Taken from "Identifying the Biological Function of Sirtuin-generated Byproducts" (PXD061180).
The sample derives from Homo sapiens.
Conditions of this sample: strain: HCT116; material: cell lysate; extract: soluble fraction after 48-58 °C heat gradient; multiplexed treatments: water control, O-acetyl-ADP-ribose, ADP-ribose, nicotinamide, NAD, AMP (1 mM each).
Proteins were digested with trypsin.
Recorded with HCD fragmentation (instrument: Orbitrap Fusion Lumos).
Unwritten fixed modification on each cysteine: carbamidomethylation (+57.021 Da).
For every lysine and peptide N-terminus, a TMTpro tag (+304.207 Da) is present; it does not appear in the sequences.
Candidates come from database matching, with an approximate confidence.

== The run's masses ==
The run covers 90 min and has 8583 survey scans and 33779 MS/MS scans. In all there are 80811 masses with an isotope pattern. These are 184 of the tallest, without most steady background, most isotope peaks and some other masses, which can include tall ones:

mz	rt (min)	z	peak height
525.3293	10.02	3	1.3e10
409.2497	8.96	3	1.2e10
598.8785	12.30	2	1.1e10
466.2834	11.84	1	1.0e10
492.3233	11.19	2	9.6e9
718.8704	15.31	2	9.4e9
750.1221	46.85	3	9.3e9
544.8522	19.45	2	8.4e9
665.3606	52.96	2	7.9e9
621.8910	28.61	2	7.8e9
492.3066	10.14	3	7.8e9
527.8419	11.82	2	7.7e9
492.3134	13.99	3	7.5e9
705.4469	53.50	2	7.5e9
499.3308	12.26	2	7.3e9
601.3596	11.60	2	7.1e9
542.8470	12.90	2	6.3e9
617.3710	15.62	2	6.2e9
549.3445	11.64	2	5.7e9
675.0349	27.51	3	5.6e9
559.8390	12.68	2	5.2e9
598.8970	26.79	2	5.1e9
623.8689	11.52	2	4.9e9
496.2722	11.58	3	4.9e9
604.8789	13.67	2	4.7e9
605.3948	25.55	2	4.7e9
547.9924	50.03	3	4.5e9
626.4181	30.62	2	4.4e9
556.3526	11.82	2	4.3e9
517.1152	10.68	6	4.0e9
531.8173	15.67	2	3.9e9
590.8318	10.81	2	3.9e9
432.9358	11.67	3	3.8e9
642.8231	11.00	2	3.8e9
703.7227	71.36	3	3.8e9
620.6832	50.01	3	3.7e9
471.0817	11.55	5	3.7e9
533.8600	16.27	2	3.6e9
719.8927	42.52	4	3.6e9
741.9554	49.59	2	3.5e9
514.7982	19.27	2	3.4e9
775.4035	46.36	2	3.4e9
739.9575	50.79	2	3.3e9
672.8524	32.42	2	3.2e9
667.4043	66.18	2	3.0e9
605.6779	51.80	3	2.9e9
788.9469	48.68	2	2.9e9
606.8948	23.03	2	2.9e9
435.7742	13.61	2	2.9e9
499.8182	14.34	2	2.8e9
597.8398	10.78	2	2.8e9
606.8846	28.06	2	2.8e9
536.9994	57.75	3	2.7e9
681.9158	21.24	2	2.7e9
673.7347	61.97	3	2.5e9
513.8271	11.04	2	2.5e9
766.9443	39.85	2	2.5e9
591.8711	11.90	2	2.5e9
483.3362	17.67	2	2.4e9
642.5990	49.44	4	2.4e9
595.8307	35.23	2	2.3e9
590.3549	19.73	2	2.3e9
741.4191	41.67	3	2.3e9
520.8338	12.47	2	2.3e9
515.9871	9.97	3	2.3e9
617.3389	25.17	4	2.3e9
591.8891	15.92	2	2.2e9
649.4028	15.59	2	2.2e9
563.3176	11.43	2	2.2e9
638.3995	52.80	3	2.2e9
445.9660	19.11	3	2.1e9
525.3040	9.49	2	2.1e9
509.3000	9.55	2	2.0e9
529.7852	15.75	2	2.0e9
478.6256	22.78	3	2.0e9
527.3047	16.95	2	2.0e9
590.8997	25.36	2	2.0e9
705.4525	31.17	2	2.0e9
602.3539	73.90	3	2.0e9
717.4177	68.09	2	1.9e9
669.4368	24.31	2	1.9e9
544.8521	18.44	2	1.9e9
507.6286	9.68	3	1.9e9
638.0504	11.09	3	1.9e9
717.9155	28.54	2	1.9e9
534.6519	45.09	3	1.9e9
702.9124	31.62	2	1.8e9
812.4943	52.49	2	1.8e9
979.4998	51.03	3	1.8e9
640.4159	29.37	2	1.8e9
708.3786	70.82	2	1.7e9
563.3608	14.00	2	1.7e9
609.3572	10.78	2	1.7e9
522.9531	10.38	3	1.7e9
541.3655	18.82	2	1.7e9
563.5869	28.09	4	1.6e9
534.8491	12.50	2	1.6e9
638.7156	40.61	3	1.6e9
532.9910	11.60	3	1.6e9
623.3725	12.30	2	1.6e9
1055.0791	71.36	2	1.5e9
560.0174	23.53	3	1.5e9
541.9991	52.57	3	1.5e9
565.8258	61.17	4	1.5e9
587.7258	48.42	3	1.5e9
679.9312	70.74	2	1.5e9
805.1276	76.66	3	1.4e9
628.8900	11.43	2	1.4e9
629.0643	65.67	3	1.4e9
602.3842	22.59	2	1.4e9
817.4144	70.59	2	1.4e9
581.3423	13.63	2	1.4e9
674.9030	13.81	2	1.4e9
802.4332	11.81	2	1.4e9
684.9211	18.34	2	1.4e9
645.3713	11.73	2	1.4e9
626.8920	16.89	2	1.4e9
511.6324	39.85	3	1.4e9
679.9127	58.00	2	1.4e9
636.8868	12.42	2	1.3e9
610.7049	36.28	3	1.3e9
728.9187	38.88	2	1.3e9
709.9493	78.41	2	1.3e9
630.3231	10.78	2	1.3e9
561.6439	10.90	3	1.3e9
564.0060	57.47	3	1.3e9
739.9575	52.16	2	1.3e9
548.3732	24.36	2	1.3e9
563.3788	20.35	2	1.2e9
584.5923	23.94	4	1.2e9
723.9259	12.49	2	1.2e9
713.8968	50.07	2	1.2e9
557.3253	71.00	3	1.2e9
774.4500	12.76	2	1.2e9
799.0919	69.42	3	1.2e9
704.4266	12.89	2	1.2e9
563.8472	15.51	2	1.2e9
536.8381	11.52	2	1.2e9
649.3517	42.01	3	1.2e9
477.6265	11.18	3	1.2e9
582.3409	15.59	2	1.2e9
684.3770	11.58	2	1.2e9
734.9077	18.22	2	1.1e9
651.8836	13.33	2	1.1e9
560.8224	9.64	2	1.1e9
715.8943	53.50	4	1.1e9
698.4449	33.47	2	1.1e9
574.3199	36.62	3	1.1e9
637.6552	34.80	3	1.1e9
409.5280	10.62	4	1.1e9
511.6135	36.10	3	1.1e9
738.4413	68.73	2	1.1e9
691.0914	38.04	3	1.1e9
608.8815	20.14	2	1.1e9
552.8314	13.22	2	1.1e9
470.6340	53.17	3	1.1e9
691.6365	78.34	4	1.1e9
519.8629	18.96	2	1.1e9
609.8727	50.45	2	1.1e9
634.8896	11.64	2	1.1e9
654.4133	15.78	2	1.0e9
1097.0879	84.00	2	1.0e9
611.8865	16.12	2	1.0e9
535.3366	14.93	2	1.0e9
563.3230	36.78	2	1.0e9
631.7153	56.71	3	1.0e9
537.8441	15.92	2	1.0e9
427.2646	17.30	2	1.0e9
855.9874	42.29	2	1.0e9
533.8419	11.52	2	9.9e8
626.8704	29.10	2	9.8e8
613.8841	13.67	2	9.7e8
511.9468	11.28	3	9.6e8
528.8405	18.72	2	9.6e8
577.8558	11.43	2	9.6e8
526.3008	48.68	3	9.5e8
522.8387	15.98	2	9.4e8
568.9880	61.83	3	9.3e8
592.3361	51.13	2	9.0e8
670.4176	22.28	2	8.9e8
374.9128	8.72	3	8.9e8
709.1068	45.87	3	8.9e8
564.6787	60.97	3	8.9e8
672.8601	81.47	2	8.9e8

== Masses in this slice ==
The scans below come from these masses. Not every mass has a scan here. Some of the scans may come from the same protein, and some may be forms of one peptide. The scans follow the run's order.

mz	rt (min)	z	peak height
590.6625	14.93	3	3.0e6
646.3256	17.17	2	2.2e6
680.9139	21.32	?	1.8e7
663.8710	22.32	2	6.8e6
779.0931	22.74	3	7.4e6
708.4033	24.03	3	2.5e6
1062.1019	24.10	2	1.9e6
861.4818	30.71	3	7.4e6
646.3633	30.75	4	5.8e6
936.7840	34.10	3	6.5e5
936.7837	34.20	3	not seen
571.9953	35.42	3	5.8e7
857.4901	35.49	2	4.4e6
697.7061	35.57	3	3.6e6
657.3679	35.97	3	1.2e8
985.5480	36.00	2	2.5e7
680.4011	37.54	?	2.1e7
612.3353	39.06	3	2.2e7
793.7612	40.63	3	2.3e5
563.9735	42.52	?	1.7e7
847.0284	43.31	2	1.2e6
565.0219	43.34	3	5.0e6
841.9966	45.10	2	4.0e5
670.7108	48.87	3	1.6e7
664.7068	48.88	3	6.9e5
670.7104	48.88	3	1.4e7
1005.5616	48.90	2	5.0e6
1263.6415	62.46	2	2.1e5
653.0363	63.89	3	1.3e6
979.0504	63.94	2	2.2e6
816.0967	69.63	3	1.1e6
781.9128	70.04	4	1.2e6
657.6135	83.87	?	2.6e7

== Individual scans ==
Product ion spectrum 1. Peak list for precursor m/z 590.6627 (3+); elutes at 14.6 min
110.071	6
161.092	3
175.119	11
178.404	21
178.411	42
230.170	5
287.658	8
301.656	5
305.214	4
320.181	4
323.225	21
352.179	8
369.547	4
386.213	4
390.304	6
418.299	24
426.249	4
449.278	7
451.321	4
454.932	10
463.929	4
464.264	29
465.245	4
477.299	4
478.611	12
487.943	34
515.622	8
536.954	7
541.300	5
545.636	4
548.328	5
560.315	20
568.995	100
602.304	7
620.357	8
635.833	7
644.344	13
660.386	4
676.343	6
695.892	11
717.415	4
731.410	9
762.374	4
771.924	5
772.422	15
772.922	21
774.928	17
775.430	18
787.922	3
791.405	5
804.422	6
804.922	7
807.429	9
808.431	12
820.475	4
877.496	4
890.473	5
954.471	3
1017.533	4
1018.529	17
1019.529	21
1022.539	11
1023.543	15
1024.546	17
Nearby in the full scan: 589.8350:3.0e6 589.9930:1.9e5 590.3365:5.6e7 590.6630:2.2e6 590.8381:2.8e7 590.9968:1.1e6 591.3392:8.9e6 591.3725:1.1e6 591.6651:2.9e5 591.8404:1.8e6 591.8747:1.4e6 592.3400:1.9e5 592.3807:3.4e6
Fragment ions: 175.119 y1 | 305.214 intact tag | 386.213 y3 | 390.304 a1 | 418.299 b1 | 449.278 b5++ | 568.995 precursor-CH4SO+++ | 644.344 y11-CH4SO++ | 676.343 y11++ | 808.431 y7-CH4SO
Candidate peptides: {"IPPERPEM(+15.99)LPNR as its M+1 isotope": "45%"}
From: SH3 domain-containing kinase-binding protein 1 (SH3KBP1, Q96B97), if the peptide is right

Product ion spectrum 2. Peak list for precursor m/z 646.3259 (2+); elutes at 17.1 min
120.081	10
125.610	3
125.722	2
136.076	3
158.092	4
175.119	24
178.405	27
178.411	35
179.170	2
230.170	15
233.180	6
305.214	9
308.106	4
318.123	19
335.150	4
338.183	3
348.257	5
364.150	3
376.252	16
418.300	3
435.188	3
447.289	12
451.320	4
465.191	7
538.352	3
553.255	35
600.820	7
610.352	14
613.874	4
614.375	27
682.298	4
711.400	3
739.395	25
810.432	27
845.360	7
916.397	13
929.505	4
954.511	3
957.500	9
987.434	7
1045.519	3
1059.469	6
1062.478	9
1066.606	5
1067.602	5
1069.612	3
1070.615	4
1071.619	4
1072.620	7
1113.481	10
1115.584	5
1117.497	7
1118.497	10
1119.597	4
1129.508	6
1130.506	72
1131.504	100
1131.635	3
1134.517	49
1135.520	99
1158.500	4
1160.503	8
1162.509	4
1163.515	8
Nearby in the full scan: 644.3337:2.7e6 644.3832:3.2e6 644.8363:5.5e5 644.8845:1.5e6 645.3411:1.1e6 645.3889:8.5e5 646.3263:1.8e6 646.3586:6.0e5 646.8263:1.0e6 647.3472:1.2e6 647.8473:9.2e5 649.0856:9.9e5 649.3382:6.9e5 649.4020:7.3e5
Fragment ions: 120.081 F immonium | 136.076 Y immonium | 158.092 y1-NH3 | 175.119 y1 | 305.214 intact tag | 318.123 y2-NH3 | 335.150 y2 | 348.257 a1 | 364.150 int AYE | 376.252 b1 | 435.188 int AYEA | 447.289 b2 | 465.191 y3-NH3 | 553.255 y4 | 610.352 b3 | 682.298 y5 | 711.400 a4 | 739.395 b4 | 810.432 b5 | 845.360 y6 | 916.397 y7 | 929.505 a6 | 957.500 b6
Candidate peptides: {"AAYEAFCR": "99%"}
From: Succinate-semialdehyde dehydrogenase, mitochondrial (ALDH5A1, P51649)

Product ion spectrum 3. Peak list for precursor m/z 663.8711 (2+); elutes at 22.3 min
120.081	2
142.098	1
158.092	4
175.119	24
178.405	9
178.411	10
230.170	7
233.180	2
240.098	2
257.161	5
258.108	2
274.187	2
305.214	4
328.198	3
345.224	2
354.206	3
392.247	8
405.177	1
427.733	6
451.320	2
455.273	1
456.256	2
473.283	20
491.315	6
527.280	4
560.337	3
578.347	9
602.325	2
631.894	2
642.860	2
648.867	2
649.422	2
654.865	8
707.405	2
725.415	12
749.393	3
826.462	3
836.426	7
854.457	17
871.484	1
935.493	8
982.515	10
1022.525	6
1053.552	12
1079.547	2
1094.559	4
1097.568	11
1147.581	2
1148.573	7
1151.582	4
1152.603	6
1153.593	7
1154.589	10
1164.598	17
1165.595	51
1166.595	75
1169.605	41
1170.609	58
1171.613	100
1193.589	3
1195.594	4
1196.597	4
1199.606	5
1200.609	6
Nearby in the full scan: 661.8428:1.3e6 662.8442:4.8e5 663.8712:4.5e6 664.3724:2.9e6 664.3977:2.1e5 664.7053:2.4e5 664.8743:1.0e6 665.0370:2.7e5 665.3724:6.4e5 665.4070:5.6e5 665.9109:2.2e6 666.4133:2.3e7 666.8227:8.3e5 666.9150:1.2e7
Fragment ions: 120.081 F immonium | 158.092 y1-NH3 | 175.119 y1 | 257.161 y2-NH3 | 274.187 y2 | 305.214 intact tag | 328.198 y3-NH3 | 345.224 y3 | 392.247 b1 | 405.177 int FEQ | 455.273 y4-H2O | 456.256 y4-NH3 | 473.283 y4 | 491.315 b2 | 560.337 b3-H2O | 578.347 b3 | 602.325 y5 | 654.865 precursor-H2O++ | 707.405 b4-H2O | 725.415 b4 | 749.393 y6 | 826.462 a5 | 836.426 y7 | 854.457 b5 | 935.493 y8 | 982.515 b6 | 1053.552 b7
Candidate peptides: {"SVSFEQAVR": "99%"}
From: KRR1 small subunit processome component homolog (KRR1, Q13601)

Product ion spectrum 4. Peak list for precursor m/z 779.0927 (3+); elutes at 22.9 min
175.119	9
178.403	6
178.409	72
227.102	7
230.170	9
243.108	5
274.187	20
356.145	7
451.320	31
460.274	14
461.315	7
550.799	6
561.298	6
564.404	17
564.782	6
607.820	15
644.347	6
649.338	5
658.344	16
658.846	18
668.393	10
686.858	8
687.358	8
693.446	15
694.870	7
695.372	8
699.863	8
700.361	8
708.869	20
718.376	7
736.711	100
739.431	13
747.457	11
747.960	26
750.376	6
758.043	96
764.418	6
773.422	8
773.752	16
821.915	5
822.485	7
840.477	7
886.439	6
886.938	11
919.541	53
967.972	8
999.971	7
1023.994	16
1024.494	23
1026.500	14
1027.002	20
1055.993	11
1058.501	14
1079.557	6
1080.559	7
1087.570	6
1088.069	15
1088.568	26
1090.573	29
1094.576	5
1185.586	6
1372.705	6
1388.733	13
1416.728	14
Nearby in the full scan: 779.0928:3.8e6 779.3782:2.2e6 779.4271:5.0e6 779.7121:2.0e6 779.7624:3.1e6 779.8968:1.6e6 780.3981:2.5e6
Fragment ions: 356.145 int PEE | 451.320 y1 | 460.274 y5++ | 461.315 b1 | 550.799 b6++ | 564.404 y2 | 607.820 b7++ | 649.338 b8-H2O++ | 658.344 b8++ | 658.846 b8++ isotope | 693.446 y3 | 699.863 b9-H2O++ | 700.361 b9-NH3++ | 708.869 b9++ | 773.422 precursor-NH3+++ | 773.752 precursor-NH3+++ isotope | 821.915 b11++ | 822.485 y4 | 840.477 b4-H2O | 886.439 b12++ | 886.938 b12++ isotope | 919.541 y5 | 1388.733 a9 | 1416.728 b9
Candidate peptides: {"RPNWNQNTTPEELK": "99%"}
From: Large subunit GTPase 1 homolog (LSG1, Q9H089)

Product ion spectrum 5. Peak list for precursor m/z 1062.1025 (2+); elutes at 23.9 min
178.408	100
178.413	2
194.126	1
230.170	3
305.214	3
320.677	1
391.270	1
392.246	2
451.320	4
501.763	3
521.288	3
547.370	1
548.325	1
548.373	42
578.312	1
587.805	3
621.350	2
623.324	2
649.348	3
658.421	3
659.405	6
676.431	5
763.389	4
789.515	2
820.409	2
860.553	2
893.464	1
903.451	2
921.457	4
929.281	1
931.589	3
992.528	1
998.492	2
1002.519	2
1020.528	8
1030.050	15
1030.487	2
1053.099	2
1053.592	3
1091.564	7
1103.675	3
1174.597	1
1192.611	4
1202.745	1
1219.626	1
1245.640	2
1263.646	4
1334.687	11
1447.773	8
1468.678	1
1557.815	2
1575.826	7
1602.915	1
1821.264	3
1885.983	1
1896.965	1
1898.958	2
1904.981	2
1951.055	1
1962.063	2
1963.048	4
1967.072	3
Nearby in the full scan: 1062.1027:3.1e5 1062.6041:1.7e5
Fragment ions: 305.214 intact tag | 392.246 b1 | 451.320 y1 | 521.288 b2 | 548.373 y2 | 578.312 b3 | 621.350 a4 | 649.348 b4 | 658.421 y3-H2O | 659.405 y3-NH3 | 676.431 y3 | 763.389 b5 | 789.515 y4 | 820.409 b6 | 860.553 y5 | 893.464 a7 | 903.451 b7-H2O | 921.457 b7 | 931.589 y6 | 992.528 a8 | 1002.519 b8-H2O | 1020.528 b8 | 1053.099 precursor-H2O++ | 1053.592 precursor-NH3++ | 1091.564 b9 | 1103.675 y8 | 1174.597 b10-H2O | 1192.611 b10 | 1202.745 y9 | 1245.640 b11-H2O | 1263.646 b11 | 1334.687 b12 | 1447.773 b13 | 1557.815 b14-H2O | 1575.826 b14 | 1602.915 y14
Candidate peptides: {"SEGANGTVATAAIQPK": "99%"}
From: SH3 domain-containing kinase-binding protein 1 (SH3KBP1, Q96B97)

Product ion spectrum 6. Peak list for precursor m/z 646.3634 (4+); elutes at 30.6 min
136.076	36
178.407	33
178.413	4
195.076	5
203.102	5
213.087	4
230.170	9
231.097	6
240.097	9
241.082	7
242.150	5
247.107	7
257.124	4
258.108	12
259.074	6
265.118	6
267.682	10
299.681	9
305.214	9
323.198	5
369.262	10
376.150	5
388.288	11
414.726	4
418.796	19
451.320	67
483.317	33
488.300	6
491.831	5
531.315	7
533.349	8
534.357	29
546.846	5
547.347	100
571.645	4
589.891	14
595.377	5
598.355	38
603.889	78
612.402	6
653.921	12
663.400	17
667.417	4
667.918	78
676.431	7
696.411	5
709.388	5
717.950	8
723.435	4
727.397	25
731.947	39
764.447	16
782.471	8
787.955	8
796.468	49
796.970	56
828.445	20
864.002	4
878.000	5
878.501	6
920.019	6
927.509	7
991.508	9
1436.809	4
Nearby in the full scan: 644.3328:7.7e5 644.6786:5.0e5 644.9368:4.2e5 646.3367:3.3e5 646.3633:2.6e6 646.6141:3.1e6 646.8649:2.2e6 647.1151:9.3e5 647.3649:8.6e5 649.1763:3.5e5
Fragment ions: 136.076 Y immonium | 203.102 int TE-CO | 213.087 int TE-H2O | 231.097 int TE | 240.097 int EQ-H2O | 242.150 int QL | 247.107 int YT-H2O | 257.124 int QQ | 258.108 int EQ | 265.118 int YT | 267.682 y2-CH4SO++ | 299.681 y2++ | 305.214 intact tag | 369.262 b1++ | 414.726 y4++ | 418.796 b2++ | 451.320 y1 | 483.317 b3++ | 534.357 y2-CH4SO | 547.347 b4++ | 595.377 b5-NH3++ | 598.355 y2 | 603.889 b5++ | 663.400 y3-CH4SO | 667.918 b6++ | 709.388 y3-H2O | 723.435 b7-NH3++ | 727.397 y3 | 731.947 b7++ | 764.447 y4-CH4SO | 787.955 b8-NH3++ | 796.468 b8++ | 796.970 b8++ isotope | 828.445 y4 | 878.000 b9++ | 878.501 b9++ isotope | 920.019 b10-NH3++ | 927.509 y5-CH4SO | 991.508 y5
Candidate peptides: {"KVEQLQQEYTEM(+15.99)K": "99%"}
From: E3 ubiquitin/ISG15 ligase TRIM25 (TRIM25, Q14258)

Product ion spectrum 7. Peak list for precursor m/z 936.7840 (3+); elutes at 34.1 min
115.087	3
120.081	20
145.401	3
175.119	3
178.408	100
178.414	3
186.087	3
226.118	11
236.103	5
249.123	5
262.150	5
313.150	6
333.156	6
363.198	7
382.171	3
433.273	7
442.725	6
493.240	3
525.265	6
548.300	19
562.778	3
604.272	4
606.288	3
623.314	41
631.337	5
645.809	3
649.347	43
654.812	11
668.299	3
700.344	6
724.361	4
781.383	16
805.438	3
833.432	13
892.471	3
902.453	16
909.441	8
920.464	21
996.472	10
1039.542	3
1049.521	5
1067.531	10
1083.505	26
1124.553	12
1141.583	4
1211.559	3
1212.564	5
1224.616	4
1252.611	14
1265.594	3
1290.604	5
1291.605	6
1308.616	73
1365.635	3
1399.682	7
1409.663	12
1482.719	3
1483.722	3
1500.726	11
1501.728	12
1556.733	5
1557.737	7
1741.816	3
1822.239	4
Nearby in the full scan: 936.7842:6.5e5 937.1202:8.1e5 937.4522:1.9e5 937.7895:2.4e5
Fragment ions: 120.081 F immonium | 175.119 y1 | 186.087 int GQ | 226.118 int PQ | 249.123 int FT | 262.150 y2 | 313.150 int PQS | 333.156 int FGQ | 363.198 y3 | 433.273 b1 | 548.300 b2 | 604.272 int PSSFGQ | 606.288 y11++ | 623.314 y5 | 631.337 b3-H2O | 645.809 y12-H2O++ | 649.347 b3 | 654.812 y12++ | 724.361 y6 | 781.383 y7 | 805.438 a5 | 833.432 b5 | 892.471 a6 | 902.453 b6-H2O | 909.441 y8 | 920.464 b6 | 996.472 y9 | 1039.542 a7 | 1049.521 b7-H2O | 1067.531 b7 | 1083.505 y10 | 1124.553 b8 | 1211.559 y11 | 1224.616 a9 | 1252.611 b9 | 1290.604 y12-H2O | 1291.605 y12-H2O isotope | 1308.616 y12 | 1399.682 b10 | 1409.663 y13 | 1482.719 b11-H2O | 1483.722 b11-H2O isotope | 1500.726 b11 | 1501.728 b11 isotope | 1556.733 y14 | 1557.737 y14 isotope | 1741.816 y16
Candidate peptides: {"QDTPSSFGQFTPQSSQGTPYTSR": "99%"}
From: Histone-lysine N-methyltransferase SETD1A (SETD1A, O15047)

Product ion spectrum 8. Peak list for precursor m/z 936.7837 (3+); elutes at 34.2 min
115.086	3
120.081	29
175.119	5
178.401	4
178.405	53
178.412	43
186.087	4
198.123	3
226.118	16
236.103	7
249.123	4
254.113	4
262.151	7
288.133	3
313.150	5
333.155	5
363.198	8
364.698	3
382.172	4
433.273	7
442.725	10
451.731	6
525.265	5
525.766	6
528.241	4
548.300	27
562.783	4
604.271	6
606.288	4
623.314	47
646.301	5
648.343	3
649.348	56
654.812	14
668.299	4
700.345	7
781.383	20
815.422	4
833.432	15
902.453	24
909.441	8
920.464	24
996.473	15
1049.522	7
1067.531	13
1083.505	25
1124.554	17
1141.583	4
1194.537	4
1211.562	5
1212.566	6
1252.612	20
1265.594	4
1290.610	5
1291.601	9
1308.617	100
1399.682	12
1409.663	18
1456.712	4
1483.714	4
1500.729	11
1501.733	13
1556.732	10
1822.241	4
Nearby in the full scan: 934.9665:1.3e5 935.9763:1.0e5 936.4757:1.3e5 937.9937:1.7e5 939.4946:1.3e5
The same precursor as scan 7 and at about the same time. Shared peaks include that scan's y9, y10, y11, y11++, y12, y12++, y13 and y14.
Fragment ions: 120.081 F immonium | 175.119 y1 | 186.087 int GQ | 198.123 int PQ-CO | 226.118 int PQ | 249.123 int FT | 262.151 y2 | 313.150 int PQS | 333.155 int FGQ | 363.198 y3 | 433.273 b1 | 528.241 int PQSSQ | 548.300 b2 | 604.271 int PSSFGQ | 606.288 y11++ | 623.314 y5 | 646.301 y12-NH3++ | 649.348 b3 | 654.812 y12++ | 781.383 y7 | 815.422 b5-H2O | 833.432 b5 | 902.453 b6-H2O | 909.441 y8 | 920.464 b6 | 996.473 y9 | 1049.522 b7-H2O | 1067.531 b7 | 1083.505 y10 | 1124.554 b8 | 1194.537 y11-NH3 | 1211.562 y11 | 1212.566 y11 isotope | 1252.612 b9 | 1290.610 y12-H2O | 1291.601 y12-NH3 | 1308.617 y12 | 1399.682 b10 | 1409.663 y13 | 1483.714 b11-NH3 | 1500.729 b11 | 1501.733 b11 isotope | 1556.732 y14
Candidate peptides: {"QDTPSSFGQFTPQSSQGTPYTSR": "99%"}
From: Histone-lysine N-methyltransferase SETD1A (SETD1A, O15047)

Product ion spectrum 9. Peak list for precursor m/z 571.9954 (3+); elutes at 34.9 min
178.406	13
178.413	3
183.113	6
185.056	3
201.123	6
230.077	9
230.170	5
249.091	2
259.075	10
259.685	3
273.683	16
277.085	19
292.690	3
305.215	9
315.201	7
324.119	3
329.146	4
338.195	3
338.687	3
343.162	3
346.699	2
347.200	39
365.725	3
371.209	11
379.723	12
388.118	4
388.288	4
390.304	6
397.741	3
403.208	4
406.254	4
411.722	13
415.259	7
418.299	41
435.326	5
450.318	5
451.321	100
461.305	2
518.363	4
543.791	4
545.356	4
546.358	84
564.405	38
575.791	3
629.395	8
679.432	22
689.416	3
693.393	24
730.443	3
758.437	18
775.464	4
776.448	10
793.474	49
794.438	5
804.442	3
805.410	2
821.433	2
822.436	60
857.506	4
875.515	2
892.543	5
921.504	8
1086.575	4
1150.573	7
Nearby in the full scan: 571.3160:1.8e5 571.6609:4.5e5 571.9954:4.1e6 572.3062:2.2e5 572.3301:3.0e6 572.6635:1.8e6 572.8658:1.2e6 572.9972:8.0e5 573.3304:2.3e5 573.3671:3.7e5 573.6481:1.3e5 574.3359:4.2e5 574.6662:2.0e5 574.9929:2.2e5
Fragment ions: 230.077 int ND | 249.091 int M(+15.99)E-CO | 259.075 int M(+15.99)E-H2O | 277.085 int M(+15.99)E | 305.215 intact tag | 329.146 int VND | 343.162 int EVN | 390.304 a1 | 418.299 b1 | 451.321 y1 | 518.363 a2 | 546.358 b2 | 564.405 y2 | 629.395 b3-CH4SO | 679.432 y3 | 693.393 b3 | 758.437 b4-CH4SO | 775.464 y4-H2O | 776.448 y4-NH3 | 793.474 y4 | 794.438 a4 | 805.410 b4-NH3 | 822.436 b4 | 857.506 b5-CH4SO | 875.515 y5-NH3 | 892.543 y5 | 921.504 b5 | 1086.575 b7-CH4SO | 1150.573 b7
Candidate peptides: {"LQM(+15.99)EVNDIK": "99%"}
From: SH3 domain-containing kinase-binding protein 1 (SH3KBP1, Q96B97)

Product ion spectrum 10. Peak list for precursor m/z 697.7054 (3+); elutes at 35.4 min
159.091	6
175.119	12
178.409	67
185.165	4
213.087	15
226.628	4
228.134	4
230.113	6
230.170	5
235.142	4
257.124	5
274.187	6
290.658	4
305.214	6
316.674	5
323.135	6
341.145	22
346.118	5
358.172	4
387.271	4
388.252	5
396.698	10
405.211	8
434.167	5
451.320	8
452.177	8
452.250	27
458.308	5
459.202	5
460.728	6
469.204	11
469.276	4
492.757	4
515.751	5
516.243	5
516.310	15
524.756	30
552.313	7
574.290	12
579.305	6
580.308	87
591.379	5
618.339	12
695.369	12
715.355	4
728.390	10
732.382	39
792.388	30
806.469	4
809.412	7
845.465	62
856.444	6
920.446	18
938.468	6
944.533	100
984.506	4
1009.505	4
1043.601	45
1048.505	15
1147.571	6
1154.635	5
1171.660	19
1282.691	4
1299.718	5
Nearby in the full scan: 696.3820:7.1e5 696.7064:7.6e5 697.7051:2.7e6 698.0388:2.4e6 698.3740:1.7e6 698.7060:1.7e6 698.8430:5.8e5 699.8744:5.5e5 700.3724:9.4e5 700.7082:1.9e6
Fragment ions: 175.119 y1 | 213.087 int PD | 228.134 int QV | 257.124 int QQ | 274.187 y2 | 305.214 intact tag | 341.145 int QPD | 346.118 int NCA | 387.271 y3 | 452.250 b1 | 458.308 y4 | 459.202 int INCA | 469.204 int QPDQ | 516.310 b2-CH4SO | 552.313 a2 | 580.308 b2 | 618.339 y5 | 715.355 y6-NH3 | 728.390 b4-CH4SO | 732.382 y6 | 792.388 b4 | 845.465 y7 | 856.444 b5-CH4SO | 920.446 b5 | 944.533 y8 | 984.506 b6-CH4SO | 1043.601 y9 | 1048.505 b6 | 1147.571 b7 | 1154.635 y10-NH3 | 1171.660 y10 | 1282.691 y11-NH3 | 1299.718 y11
Candidate peptides: {"M(+15.99)QPDQQVVINCAIVR": "99%"}
From: Vasodilator-stimulated phosphoprotein (VASP, P50552)

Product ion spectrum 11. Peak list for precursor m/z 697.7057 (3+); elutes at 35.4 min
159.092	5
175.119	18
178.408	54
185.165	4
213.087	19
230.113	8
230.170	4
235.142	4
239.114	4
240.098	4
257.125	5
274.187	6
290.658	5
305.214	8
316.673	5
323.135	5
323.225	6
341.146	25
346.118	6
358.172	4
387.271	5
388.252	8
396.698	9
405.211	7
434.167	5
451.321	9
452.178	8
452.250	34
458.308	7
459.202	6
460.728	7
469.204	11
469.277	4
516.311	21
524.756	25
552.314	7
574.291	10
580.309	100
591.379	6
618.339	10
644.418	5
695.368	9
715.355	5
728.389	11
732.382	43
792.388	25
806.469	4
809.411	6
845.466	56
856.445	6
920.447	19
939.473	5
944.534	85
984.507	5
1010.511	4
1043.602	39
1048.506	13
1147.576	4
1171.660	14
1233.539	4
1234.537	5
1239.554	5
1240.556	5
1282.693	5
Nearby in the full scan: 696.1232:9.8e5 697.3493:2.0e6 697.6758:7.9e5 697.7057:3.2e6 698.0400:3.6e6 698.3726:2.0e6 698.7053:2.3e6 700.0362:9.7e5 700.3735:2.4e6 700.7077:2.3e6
The same precursor as scan 10 and at about the same time. Recurring here: that scan's y3, y4, y5, y6, y7, y8, y9 and y10.
Fragment ions: 175.119 y1 | 213.087 int PD | 257.125 int QQ | 274.187 y2 | 305.214 intact tag | 341.146 int QPD | 346.118 int NCA | 387.271 y3 | 452.250 b1 | 458.308 y4 | 459.202 int INCA | 469.204 int QPDQ | 516.311 b2-CH4SO | 552.314 a2 | 580.309 b2 | 618.339 y5 | 715.355 y6-NH3 | 728.389 b4-CH4SO | 732.382 y6 | 792.388 b4 | 845.466 y7 | 856.445 b5-CH4SO | 920.447 b5 | 944.534 y8 | 984.507 b6-CH4SO | 1043.602 y9 | 1048.506 b6 | 1147.576 b7 | 1171.660 y10 | 1282.693 y11-NH3
Candidate peptides: {"M(+15.99)QPDQQVVINCAIVR": "99%"}
From: Vasodilator-stimulated phosphoprotein (VASP, P50552)

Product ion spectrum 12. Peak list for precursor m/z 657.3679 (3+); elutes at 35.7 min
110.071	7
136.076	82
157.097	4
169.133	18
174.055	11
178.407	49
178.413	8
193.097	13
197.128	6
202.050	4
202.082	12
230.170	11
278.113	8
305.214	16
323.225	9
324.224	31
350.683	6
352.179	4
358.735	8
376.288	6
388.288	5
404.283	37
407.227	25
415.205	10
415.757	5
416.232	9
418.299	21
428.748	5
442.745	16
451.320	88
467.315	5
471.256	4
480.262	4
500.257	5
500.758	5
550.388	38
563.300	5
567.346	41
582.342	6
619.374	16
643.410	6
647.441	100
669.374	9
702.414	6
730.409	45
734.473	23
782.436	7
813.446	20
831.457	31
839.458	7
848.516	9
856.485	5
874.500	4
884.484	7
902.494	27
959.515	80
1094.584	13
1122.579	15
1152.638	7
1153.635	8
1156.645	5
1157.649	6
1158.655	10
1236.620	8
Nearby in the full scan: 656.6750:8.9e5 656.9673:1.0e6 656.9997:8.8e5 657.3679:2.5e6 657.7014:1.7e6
Fragment ions: 136.076 Y immonium | 169.133 int PV-CO | 197.128 int PV | 202.082 int NS | 278.113 int YN | 305.214 intact tag | 324.224 y3++ | 358.735 y4-H2O++ | 376.288 a1 | 404.283 b1 | 415.757 y5-H2O++ | 451.320 y1 | 550.388 y2 | 567.346 b2 | 647.441 y3 | 702.414 a3 | 730.409 b3 | 734.473 y4 | 813.446 b4-H2O | 831.457 b4 | 848.516 y5 | 874.500 a5 | 884.484 b5-H2O | 902.494 b5 | 959.515 b6 | 1094.584 a7 | 1122.579 b7 | 1236.620 b8
Candidate peptides: {"VYYTAGYNSPVK": "99%"}
From: Heme-binding protein 2 (HEBP2, Q9Y5Z4)

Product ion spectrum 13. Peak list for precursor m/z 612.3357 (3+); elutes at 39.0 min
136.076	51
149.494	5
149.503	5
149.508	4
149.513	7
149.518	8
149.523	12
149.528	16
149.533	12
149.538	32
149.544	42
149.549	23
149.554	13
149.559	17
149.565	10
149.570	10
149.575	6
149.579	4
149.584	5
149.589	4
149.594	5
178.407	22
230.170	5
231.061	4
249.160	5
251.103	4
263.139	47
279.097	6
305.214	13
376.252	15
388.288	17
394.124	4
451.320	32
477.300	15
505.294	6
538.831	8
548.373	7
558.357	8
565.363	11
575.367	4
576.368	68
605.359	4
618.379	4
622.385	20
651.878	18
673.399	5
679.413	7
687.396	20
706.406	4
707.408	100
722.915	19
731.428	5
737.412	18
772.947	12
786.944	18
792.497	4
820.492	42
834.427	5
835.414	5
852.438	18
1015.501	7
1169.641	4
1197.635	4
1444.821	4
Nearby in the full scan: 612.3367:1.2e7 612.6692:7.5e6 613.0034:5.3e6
Fragment ions: 136.076 Y immonium | 231.061 int DD | 251.103 int YD-CO | 279.097 int YD | 305.214 intact tag | 376.252 b1 | 394.124 int YDD | 451.320 y1 | 477.300 b2 | 548.373 a3 | 558.357 b3-H2O | 565.363 y2 | 576.368 b3 | 605.359 y3-NH3 | 622.385 y3 | 679.413 a4 | 707.408 b4 | 737.412 y4 | 792.497 a5 | 820.492 b5 | 834.427 y5-H2O | 835.414 y5-NH3 | 852.438 y5 | 1015.501 y6
Candidate peptides: {"ATVMLYDDGNK": "99%"}
From: Vasodilator-stimulated phosphoprotein (VASP, P50552)

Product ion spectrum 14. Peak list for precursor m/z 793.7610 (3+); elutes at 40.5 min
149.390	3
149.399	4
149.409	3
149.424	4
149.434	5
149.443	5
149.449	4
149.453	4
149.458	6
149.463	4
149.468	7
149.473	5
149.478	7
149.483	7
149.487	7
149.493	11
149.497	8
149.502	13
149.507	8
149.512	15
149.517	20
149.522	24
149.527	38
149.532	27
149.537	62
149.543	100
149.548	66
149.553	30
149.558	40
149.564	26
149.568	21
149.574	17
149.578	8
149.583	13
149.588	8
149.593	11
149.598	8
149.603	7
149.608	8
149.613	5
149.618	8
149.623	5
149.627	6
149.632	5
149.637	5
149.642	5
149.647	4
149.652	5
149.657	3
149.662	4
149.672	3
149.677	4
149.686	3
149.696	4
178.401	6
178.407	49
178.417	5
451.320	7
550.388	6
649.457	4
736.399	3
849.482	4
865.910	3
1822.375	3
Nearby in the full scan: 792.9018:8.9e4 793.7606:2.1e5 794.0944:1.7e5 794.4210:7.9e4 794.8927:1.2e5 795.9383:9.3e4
Fragment ions: 451.320 y1 | 550.388 y2 | 649.457 y3 | 865.910 b12++
Candidate peptides: {"EISIMQQCDSPHVVK": "60%"}
From: Serine/threonine-protein kinase 4 (STK4, Q13043), if the peptide is right

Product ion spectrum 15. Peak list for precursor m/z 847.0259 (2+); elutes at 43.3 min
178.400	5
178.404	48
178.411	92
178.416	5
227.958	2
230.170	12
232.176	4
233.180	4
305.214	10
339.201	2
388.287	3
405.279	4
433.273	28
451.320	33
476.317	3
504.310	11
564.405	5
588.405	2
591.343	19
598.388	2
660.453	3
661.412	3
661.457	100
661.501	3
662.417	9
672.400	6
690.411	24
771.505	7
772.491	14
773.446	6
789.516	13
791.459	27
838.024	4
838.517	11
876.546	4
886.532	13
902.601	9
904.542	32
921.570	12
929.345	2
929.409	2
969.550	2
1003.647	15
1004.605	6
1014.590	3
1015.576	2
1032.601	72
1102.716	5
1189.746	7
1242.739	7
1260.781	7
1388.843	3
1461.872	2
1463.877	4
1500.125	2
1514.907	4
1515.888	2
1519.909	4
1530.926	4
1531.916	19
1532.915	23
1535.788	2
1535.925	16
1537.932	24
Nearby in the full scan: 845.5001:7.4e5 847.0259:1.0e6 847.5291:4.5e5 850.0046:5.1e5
Fragment ions: 305.214 intact tag | 339.201 int LQP | 405.279 a1 | 433.273 b1 | 451.320 y1 | 476.317 a2 | 504.310 b2 | 564.405 y2 | 591.343 b3 | 661.457 y3 | 662.417 a4 | 672.400 b4-H2O | 690.411 b4 | 771.505 y4-H2O | 772.491 y4-NH3 | 773.446 b5-H2O | 789.516 y4 | 791.459 b5 | 838.024 precursor-H2O++ | 838.517 precursor-NH3++ | 876.546 a6 | 886.532 b6-H2O | 902.601 y5 | 904.542 b6 | 1003.647 y6 | 1004.605 a7 | 1014.590 b7-H2O | 1015.576 b7-NH3 | 1032.601 b7 | 1102.716 y7 | 1189.746 y8 | 1242.739 b9 | 1260.781 y9
Candidate peptides: {"QASVTLQPLK": "99%"}
From: Ribonuclease P protein subunit p38 (RPP38, P78345)

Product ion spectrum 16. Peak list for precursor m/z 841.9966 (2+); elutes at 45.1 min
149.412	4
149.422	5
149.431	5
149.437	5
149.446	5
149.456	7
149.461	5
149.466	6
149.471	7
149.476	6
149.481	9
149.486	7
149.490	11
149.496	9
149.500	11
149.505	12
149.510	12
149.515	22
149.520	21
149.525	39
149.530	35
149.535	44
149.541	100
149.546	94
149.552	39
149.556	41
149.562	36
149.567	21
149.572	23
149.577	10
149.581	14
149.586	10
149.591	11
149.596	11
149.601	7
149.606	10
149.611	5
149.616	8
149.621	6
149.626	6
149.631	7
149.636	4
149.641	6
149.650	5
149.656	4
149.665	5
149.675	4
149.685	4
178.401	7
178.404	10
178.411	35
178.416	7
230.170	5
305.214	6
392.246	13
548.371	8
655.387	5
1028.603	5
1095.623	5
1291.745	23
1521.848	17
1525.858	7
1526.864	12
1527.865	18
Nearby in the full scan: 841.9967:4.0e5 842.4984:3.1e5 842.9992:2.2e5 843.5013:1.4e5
Fragment ions: 305.214 intact tag | 392.246 b1 | 655.387 y6 | 1028.603 b7 | 1095.623 y10 | 1291.745 y12
Candidate peptides: {"SPVQALQPLQAAR": "90%"}
From: Homologous recombination OB-fold protein (HROB, Q8N3J3)

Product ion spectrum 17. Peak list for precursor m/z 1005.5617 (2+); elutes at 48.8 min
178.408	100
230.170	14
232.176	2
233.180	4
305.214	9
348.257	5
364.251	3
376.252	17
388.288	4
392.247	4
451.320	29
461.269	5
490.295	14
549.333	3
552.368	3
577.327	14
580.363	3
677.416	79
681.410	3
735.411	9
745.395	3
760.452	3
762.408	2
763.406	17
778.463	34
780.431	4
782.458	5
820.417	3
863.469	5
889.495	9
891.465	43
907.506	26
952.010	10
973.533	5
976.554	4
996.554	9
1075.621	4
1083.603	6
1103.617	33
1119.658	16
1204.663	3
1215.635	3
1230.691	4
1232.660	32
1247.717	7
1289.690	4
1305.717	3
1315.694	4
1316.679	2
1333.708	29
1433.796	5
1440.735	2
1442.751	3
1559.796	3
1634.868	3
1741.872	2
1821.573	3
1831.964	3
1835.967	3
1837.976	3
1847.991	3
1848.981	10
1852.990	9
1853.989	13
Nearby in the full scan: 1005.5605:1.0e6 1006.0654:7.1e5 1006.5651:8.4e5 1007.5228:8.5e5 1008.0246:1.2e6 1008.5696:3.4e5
Fragment ions: 305.214 intact tag | 348.257 a1 | 376.252 b1 | 451.320 y1 | 490.295 b2 | 549.333 a3 | 577.327 b3 | 580.363 y2 | 677.416 y3 | 735.411 a4 | 745.395 b4-H2O | 760.452 y4-H2O | 763.406 b4 | 778.463 y4 | 863.469 a5 | 889.495 y5-H2O | 891.465 b5 | 907.506 y5 | 996.554 precursor-H2O++ | 1075.621 a7 | 1103.617 b7 | 1119.658 y7 | 1204.663 a8 | 1215.635 b8-NH3 | 1230.691 y8-NH3 | 1232.660 b8 | 1247.717 y8 | 1305.717 a9 | 1315.694 b9-H2O | 1316.679 b9-NH3 | 1333.708 b9 | 1433.796 y9 | 1559.796 b11 | 1634.868 y11
Candidate peptides: {"ANSWQLVETPEK": "99%"}
From: Disks large-associated protein 4 (DLGAP4, Q9Y2H0)

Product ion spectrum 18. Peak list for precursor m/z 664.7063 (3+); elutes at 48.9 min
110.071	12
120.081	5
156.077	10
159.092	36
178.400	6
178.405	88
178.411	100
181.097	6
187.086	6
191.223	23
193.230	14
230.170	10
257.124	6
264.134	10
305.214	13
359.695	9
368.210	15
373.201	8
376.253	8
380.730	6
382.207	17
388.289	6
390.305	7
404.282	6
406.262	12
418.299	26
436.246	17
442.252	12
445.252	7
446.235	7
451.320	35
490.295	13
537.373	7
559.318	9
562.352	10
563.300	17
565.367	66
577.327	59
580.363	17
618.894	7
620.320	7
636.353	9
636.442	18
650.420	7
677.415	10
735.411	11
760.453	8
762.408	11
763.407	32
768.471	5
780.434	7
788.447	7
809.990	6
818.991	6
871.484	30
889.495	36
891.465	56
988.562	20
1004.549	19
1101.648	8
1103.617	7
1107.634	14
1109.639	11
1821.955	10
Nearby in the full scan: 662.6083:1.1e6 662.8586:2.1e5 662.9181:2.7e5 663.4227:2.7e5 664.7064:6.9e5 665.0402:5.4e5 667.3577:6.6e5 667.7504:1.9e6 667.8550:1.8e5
Compared with scan 17, the neutral mass is about 18.01 Da lighter. The peaks in common include that scan's b2, b3, b4, b5, b7, y1, y2 and y3. Moved by the same mass: that scan's y4 to 760.453, y5 to 889.495, y7 to 1101.648.
Fragment ions: 159.092 W immonium | 181.097 int T(-18.01)P | 305.214 intact tag | 376.253 b1 | 380.730 y4++ | 436.246 y5-H2O++ | 445.252 y5++ | 451.320 y1 | 490.295 b2 | 559.318 b3-H2O | 562.352 y2-H2O | 577.327 b3 | 580.363 y2 | 677.415 y3 | 735.411 a4 | 760.453 y4 | 763.407 b4 | 871.484 y5-H2O | 889.495 y5 | 891.465 b5 | 988.562 y6 | 1004.549 b6 | 1101.648 y7 | 1103.617 b7
Candidate peptides: {"ANSWQLVET(-18.01)PEK": "85%"}
From: Disks large-associated protein 4 (DLGAP4, Q9Y2H0)

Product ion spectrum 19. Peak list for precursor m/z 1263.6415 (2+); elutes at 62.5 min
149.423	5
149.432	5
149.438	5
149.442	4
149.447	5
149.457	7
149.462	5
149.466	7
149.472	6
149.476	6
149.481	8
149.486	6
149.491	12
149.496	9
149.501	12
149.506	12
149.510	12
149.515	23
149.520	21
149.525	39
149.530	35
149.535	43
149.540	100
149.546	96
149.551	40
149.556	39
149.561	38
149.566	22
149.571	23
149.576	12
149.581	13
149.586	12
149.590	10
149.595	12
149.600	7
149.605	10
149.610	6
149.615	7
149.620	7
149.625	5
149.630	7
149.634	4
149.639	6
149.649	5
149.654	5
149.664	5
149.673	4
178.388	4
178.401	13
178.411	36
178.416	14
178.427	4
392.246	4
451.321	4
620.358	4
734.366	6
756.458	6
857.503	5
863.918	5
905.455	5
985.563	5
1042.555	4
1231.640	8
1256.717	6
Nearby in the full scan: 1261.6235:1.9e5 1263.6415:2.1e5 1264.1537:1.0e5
Fragment ions: 392.246 b1 | 451.321 y1 | 620.358 b3 | 756.458 y4 | 857.503 y5 | 905.455 b6-CH4SO | 985.563 y6 | 1231.640 precursor-CH4SO++ | 1256.717 y9
Candidate peptides: {"SVESM(+15.99)DWDSAIQTGFTK": "70%"}
From: Heme-binding protein 2 (HEBP2, Q9Y5Z4), if the peptide is right

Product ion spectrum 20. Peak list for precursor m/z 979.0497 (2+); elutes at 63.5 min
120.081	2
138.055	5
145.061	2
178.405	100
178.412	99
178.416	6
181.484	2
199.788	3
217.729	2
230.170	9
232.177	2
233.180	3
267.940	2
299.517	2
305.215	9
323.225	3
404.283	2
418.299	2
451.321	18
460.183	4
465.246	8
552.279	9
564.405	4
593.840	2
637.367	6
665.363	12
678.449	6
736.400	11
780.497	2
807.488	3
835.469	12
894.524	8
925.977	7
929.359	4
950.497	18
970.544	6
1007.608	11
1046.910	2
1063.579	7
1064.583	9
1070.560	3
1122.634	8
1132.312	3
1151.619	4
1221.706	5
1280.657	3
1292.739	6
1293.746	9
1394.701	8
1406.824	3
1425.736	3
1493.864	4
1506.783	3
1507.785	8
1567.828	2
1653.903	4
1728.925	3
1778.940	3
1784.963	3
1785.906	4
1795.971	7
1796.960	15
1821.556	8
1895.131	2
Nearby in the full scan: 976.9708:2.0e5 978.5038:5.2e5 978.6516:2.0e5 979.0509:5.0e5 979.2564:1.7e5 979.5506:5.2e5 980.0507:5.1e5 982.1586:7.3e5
Fragment ions: 305.215 intact tag | 451.321 y1 | 465.246 b1 | 552.279 b2 | 564.405 y2 | 637.367 a3 | 665.363 b3 | 678.449 y3 | 736.400 b4 | 807.488 y4 | 835.469 b5 | 894.524 y5 | 950.497 b6 | 970.544 precursor-NH3++ | 1007.608 y6 | 1063.579 b7 | 1122.634 y7 | 1221.706 y8 | 1292.739 y9 | 1506.783 b11
Candidate peptides: {"CSIAVDISENLK": "99%"}
From: Ribonuclease P protein subunit p38 (RPP38, P78345)

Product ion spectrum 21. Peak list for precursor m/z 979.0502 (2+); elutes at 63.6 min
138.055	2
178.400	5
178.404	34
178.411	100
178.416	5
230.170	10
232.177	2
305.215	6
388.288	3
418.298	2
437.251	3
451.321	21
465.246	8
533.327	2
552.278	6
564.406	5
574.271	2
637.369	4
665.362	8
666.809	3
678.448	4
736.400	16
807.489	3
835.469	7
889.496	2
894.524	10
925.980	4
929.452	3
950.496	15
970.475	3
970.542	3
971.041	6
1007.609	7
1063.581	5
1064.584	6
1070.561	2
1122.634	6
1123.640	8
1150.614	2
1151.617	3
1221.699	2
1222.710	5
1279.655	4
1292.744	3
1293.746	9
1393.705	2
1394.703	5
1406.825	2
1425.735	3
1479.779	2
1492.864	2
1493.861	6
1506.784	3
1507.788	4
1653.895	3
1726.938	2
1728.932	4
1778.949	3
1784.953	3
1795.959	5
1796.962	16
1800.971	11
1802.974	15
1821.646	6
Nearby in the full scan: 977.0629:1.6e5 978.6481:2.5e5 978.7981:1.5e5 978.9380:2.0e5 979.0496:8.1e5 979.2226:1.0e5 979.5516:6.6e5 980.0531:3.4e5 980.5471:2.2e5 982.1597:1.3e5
Same precursor as scan 20 and at about the same time. Recurring here: that scan's y2, y3, y4, y5, y6, y7, y8 and y9.
Fragment ions: 305.215 intact tag | 437.251 a1 | 451.321 y1 | 465.246 b1 | 552.278 b2 | 564.406 y2 | 637.369 a3 | 665.362 b3 | 678.448 y3 | 736.400 b4 | 807.489 y4 | 835.469 b5 | 894.524 y5 | 950.496 b6 | 970.542 precursor-NH3++ | 971.041 precursor-NH3++ isotope | 1007.609 y6 | 1063.581 b7 | 1064.584 b7 isotope | 1122.634 y7 | 1123.640 y7 isotope | 1150.614 b8 | 1151.617 b8 isotope | 1221.699 y8 | 1279.655 b9 | 1292.744 y9 | 1393.705 b10 | 1492.864 y11 | 1506.784 b11 | 1507.788 b11 isotope
Candidate peptides: {"CSIAVDISENLK": "99%"}
From: Ribonuclease P protein subunit p38 (RPP38, P78345)

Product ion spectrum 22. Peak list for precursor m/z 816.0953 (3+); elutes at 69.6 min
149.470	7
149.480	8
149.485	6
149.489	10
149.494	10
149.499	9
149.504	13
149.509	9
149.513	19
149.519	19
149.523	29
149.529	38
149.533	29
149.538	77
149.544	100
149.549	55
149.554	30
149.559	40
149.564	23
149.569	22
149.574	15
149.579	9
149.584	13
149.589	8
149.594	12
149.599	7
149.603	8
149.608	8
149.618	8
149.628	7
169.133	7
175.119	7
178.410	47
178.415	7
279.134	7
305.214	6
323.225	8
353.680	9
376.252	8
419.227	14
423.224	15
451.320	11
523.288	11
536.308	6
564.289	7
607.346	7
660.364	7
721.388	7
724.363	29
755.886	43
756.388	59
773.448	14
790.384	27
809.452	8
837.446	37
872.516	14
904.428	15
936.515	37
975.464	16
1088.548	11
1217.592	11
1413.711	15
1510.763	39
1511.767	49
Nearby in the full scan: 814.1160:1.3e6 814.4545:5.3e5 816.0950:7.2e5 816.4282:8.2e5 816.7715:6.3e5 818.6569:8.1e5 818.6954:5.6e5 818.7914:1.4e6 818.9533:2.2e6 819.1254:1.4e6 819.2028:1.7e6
Fragment ions: 175.119 y1 | 305.214 intact tag | 376.252 b1 | 423.224 int PPVE | 523.288 b2 | 536.308 int PPVEL | 564.289 y4 | 607.346 int PPVELA | 660.364 b4-CH4SO | 724.363 b4 | 755.886 y13++ | 756.388 y13++ isotope | 773.448 b5-CH4SO | 790.384 y6 | 809.452 a5 | 837.446 b5 | 872.516 b6-CH4SO | 904.428 y7 | 936.515 b6 | 975.464 y8 | 1088.548 y9 | 1217.592 y10 | 1413.711 y12 | 1510.763 y13 | 1511.767 y13 isotope
Candidate peptides: {"AM(+15.99)SNLVPPVELANPENQFR": "99%"}
From: Guanine nucleotide-binding protein G(s) subunit alpha isoforms short (GNAS, P63092)

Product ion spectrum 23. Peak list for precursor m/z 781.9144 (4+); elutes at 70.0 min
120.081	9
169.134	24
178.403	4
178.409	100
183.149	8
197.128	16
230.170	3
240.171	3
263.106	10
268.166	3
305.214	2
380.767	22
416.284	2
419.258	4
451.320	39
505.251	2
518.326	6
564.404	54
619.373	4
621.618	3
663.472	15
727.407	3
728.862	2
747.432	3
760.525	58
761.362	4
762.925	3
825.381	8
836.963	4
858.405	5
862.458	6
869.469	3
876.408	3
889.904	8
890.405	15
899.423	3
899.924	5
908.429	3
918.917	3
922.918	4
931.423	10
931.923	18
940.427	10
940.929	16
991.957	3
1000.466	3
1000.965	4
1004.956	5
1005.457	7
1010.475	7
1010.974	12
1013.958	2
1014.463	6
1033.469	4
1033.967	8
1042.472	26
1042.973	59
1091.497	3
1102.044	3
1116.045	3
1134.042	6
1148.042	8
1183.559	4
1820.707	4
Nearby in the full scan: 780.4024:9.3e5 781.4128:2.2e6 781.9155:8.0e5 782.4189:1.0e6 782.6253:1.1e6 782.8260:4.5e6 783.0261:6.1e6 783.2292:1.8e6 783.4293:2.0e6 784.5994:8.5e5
Fragment ions: 120.081 F immonium | 169.134 int PV-CO | 197.128 int PV | 268.166 int GPL | 305.214 intact tag | 380.767 y4++ | 416.284 y5++ | 419.258 b1 | 451.320 y1 | 518.326 b2 | 564.404 y2 | 619.373 b3 | 663.472 y3 | 747.432 b4 | 760.525 y4 | 825.381 b11++ | 862.458 b5 | 889.904 b12++ | 890.405 b12++ isotope | 931.423 b13-H2O++ | 931.923 b13-NH3++ | 940.427 b13++ | 940.929 b13++ isotope | 1004.956 b14-H2O++ | 1005.457 b14-NH3++ | 1013.958 b14++ | 1033.469 b15-H2O++ | 1033.967 b15-NH3++ | 1042.472 b15++ | 1042.973 b15++ isotope
Candidate peptides: {"NVTQDM(+15.99)LCTHEETFGPLAPVIK": "99%"}
From: Succinate-semialdehyde dehydrogenase, mitochondrial (ALDH5A1, P51649)

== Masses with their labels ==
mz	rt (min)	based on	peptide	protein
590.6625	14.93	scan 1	IPPERPEM(+15.99)LPNR as its M+1 isotope (only a guess)	SH3KBP1, if the peptide is right
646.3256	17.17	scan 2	AAYEAFCR	ALDH5A1
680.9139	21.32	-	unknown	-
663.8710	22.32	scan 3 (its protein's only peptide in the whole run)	SVSFEQAVR	KRR1 (rests on one peptide)
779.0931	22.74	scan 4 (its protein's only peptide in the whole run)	RPNWNQNTTPEELK	LSG1 (rests on one peptide)
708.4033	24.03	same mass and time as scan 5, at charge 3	SEGANGTVATAAIQPK	SH3KBP1
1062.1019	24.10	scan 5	SEGANGTVATAAIQPK	SH3KBP1
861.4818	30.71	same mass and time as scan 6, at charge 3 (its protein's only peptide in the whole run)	KVEQLQQEYTEM(+15.99)K	TRIM25 (rests on one peptide)
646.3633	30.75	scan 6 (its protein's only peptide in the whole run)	KVEQLQQEYTEM(+15.99)K	TRIM25 (rests on one peptide)
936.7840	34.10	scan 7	QDTPSSFGQFTPQSSQGTPYTSR	SETD1A
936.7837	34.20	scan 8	QDTPSSFGQFTPQSSQGTPYTSR	SETD1A
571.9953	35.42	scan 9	LQM(+15.99)EVNDIK	SH3KBP1
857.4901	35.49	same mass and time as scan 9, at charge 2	LQM(+15.99)EVNDIK	SH3KBP1
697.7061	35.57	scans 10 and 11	M(+15.99)QPDQQVVINCAIVR	VASP
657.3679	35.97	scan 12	VYYTAGYNSPVK	HEBP2
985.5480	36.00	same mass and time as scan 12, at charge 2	VYYTAGYNSPVK	HEBP2
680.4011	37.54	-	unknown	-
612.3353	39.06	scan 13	ATVMLYDDGNK	VASP
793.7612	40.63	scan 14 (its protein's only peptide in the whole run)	EISIMQQCDSPHVVK (uncertain)	STK4, if the peptide is right (rests on one peptide)
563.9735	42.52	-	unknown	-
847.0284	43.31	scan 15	QASVTLQPLK	RPP38
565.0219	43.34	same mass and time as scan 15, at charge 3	QASVTLQPLK	RPP38
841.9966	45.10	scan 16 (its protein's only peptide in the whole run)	SPVQALQPLQAAR	HROB (rests on one peptide)
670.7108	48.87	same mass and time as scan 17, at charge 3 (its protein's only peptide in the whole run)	ANSWQLVETPEK	DLGAP4 (rests on one peptide)
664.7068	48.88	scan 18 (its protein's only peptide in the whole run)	ANSWQLVET(-18.01)PEK	DLGAP4 (rests on one peptide)
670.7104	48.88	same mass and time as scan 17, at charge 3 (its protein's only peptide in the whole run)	ANSWQLVETPEK	DLGAP4 (rests on one peptide)
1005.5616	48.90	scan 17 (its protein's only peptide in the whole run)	ANSWQLVETPEK	DLGAP4 (rests on one peptide)
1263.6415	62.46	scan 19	SVESM(+15.99)DWDSAIQTGFTK (uncertain)	HEBP2, if the peptide is right
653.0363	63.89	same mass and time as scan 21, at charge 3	CSIAVDISENLK	RPP38
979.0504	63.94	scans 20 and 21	CSIAVDISENLK	RPP38
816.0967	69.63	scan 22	AM(+15.99)SNLVPPVELANPENQFR	GNAS
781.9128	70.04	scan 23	NVTQDM(+15.99)LCTHEETFGPLAPVIK	ALDH5A1
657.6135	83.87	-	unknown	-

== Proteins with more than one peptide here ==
- Scans 2 and 23: 2 peptides of Succinate-semialdehyde dehydrogenase, mitochondrial (ALDH5A1, P51649). These scans cover residues 104-111 and 427-448 of its 535 residues.
- Scans 5 and 9: 2 peptides of SH3 domain-containing kinase-binding protein 1 (SH3KBP1, Q96B97). These scans cover residues 193-208 and 651-659 of its 665 residues. Scan 1 may belong here too.
- Scans 10, 11 and 13: 2 peptides of Vasodilator-stimulated phosphoprotein (VASP, P50552). These scans cover residues 11-21 and 54-68 of its 380 residues.
- Scans 15, 20 and 21: 2 peptides of Ribonuclease P protein subunit p38 (RPP38, P78345). These scans cover residues 80-91 and 251-260 of its 283 residues.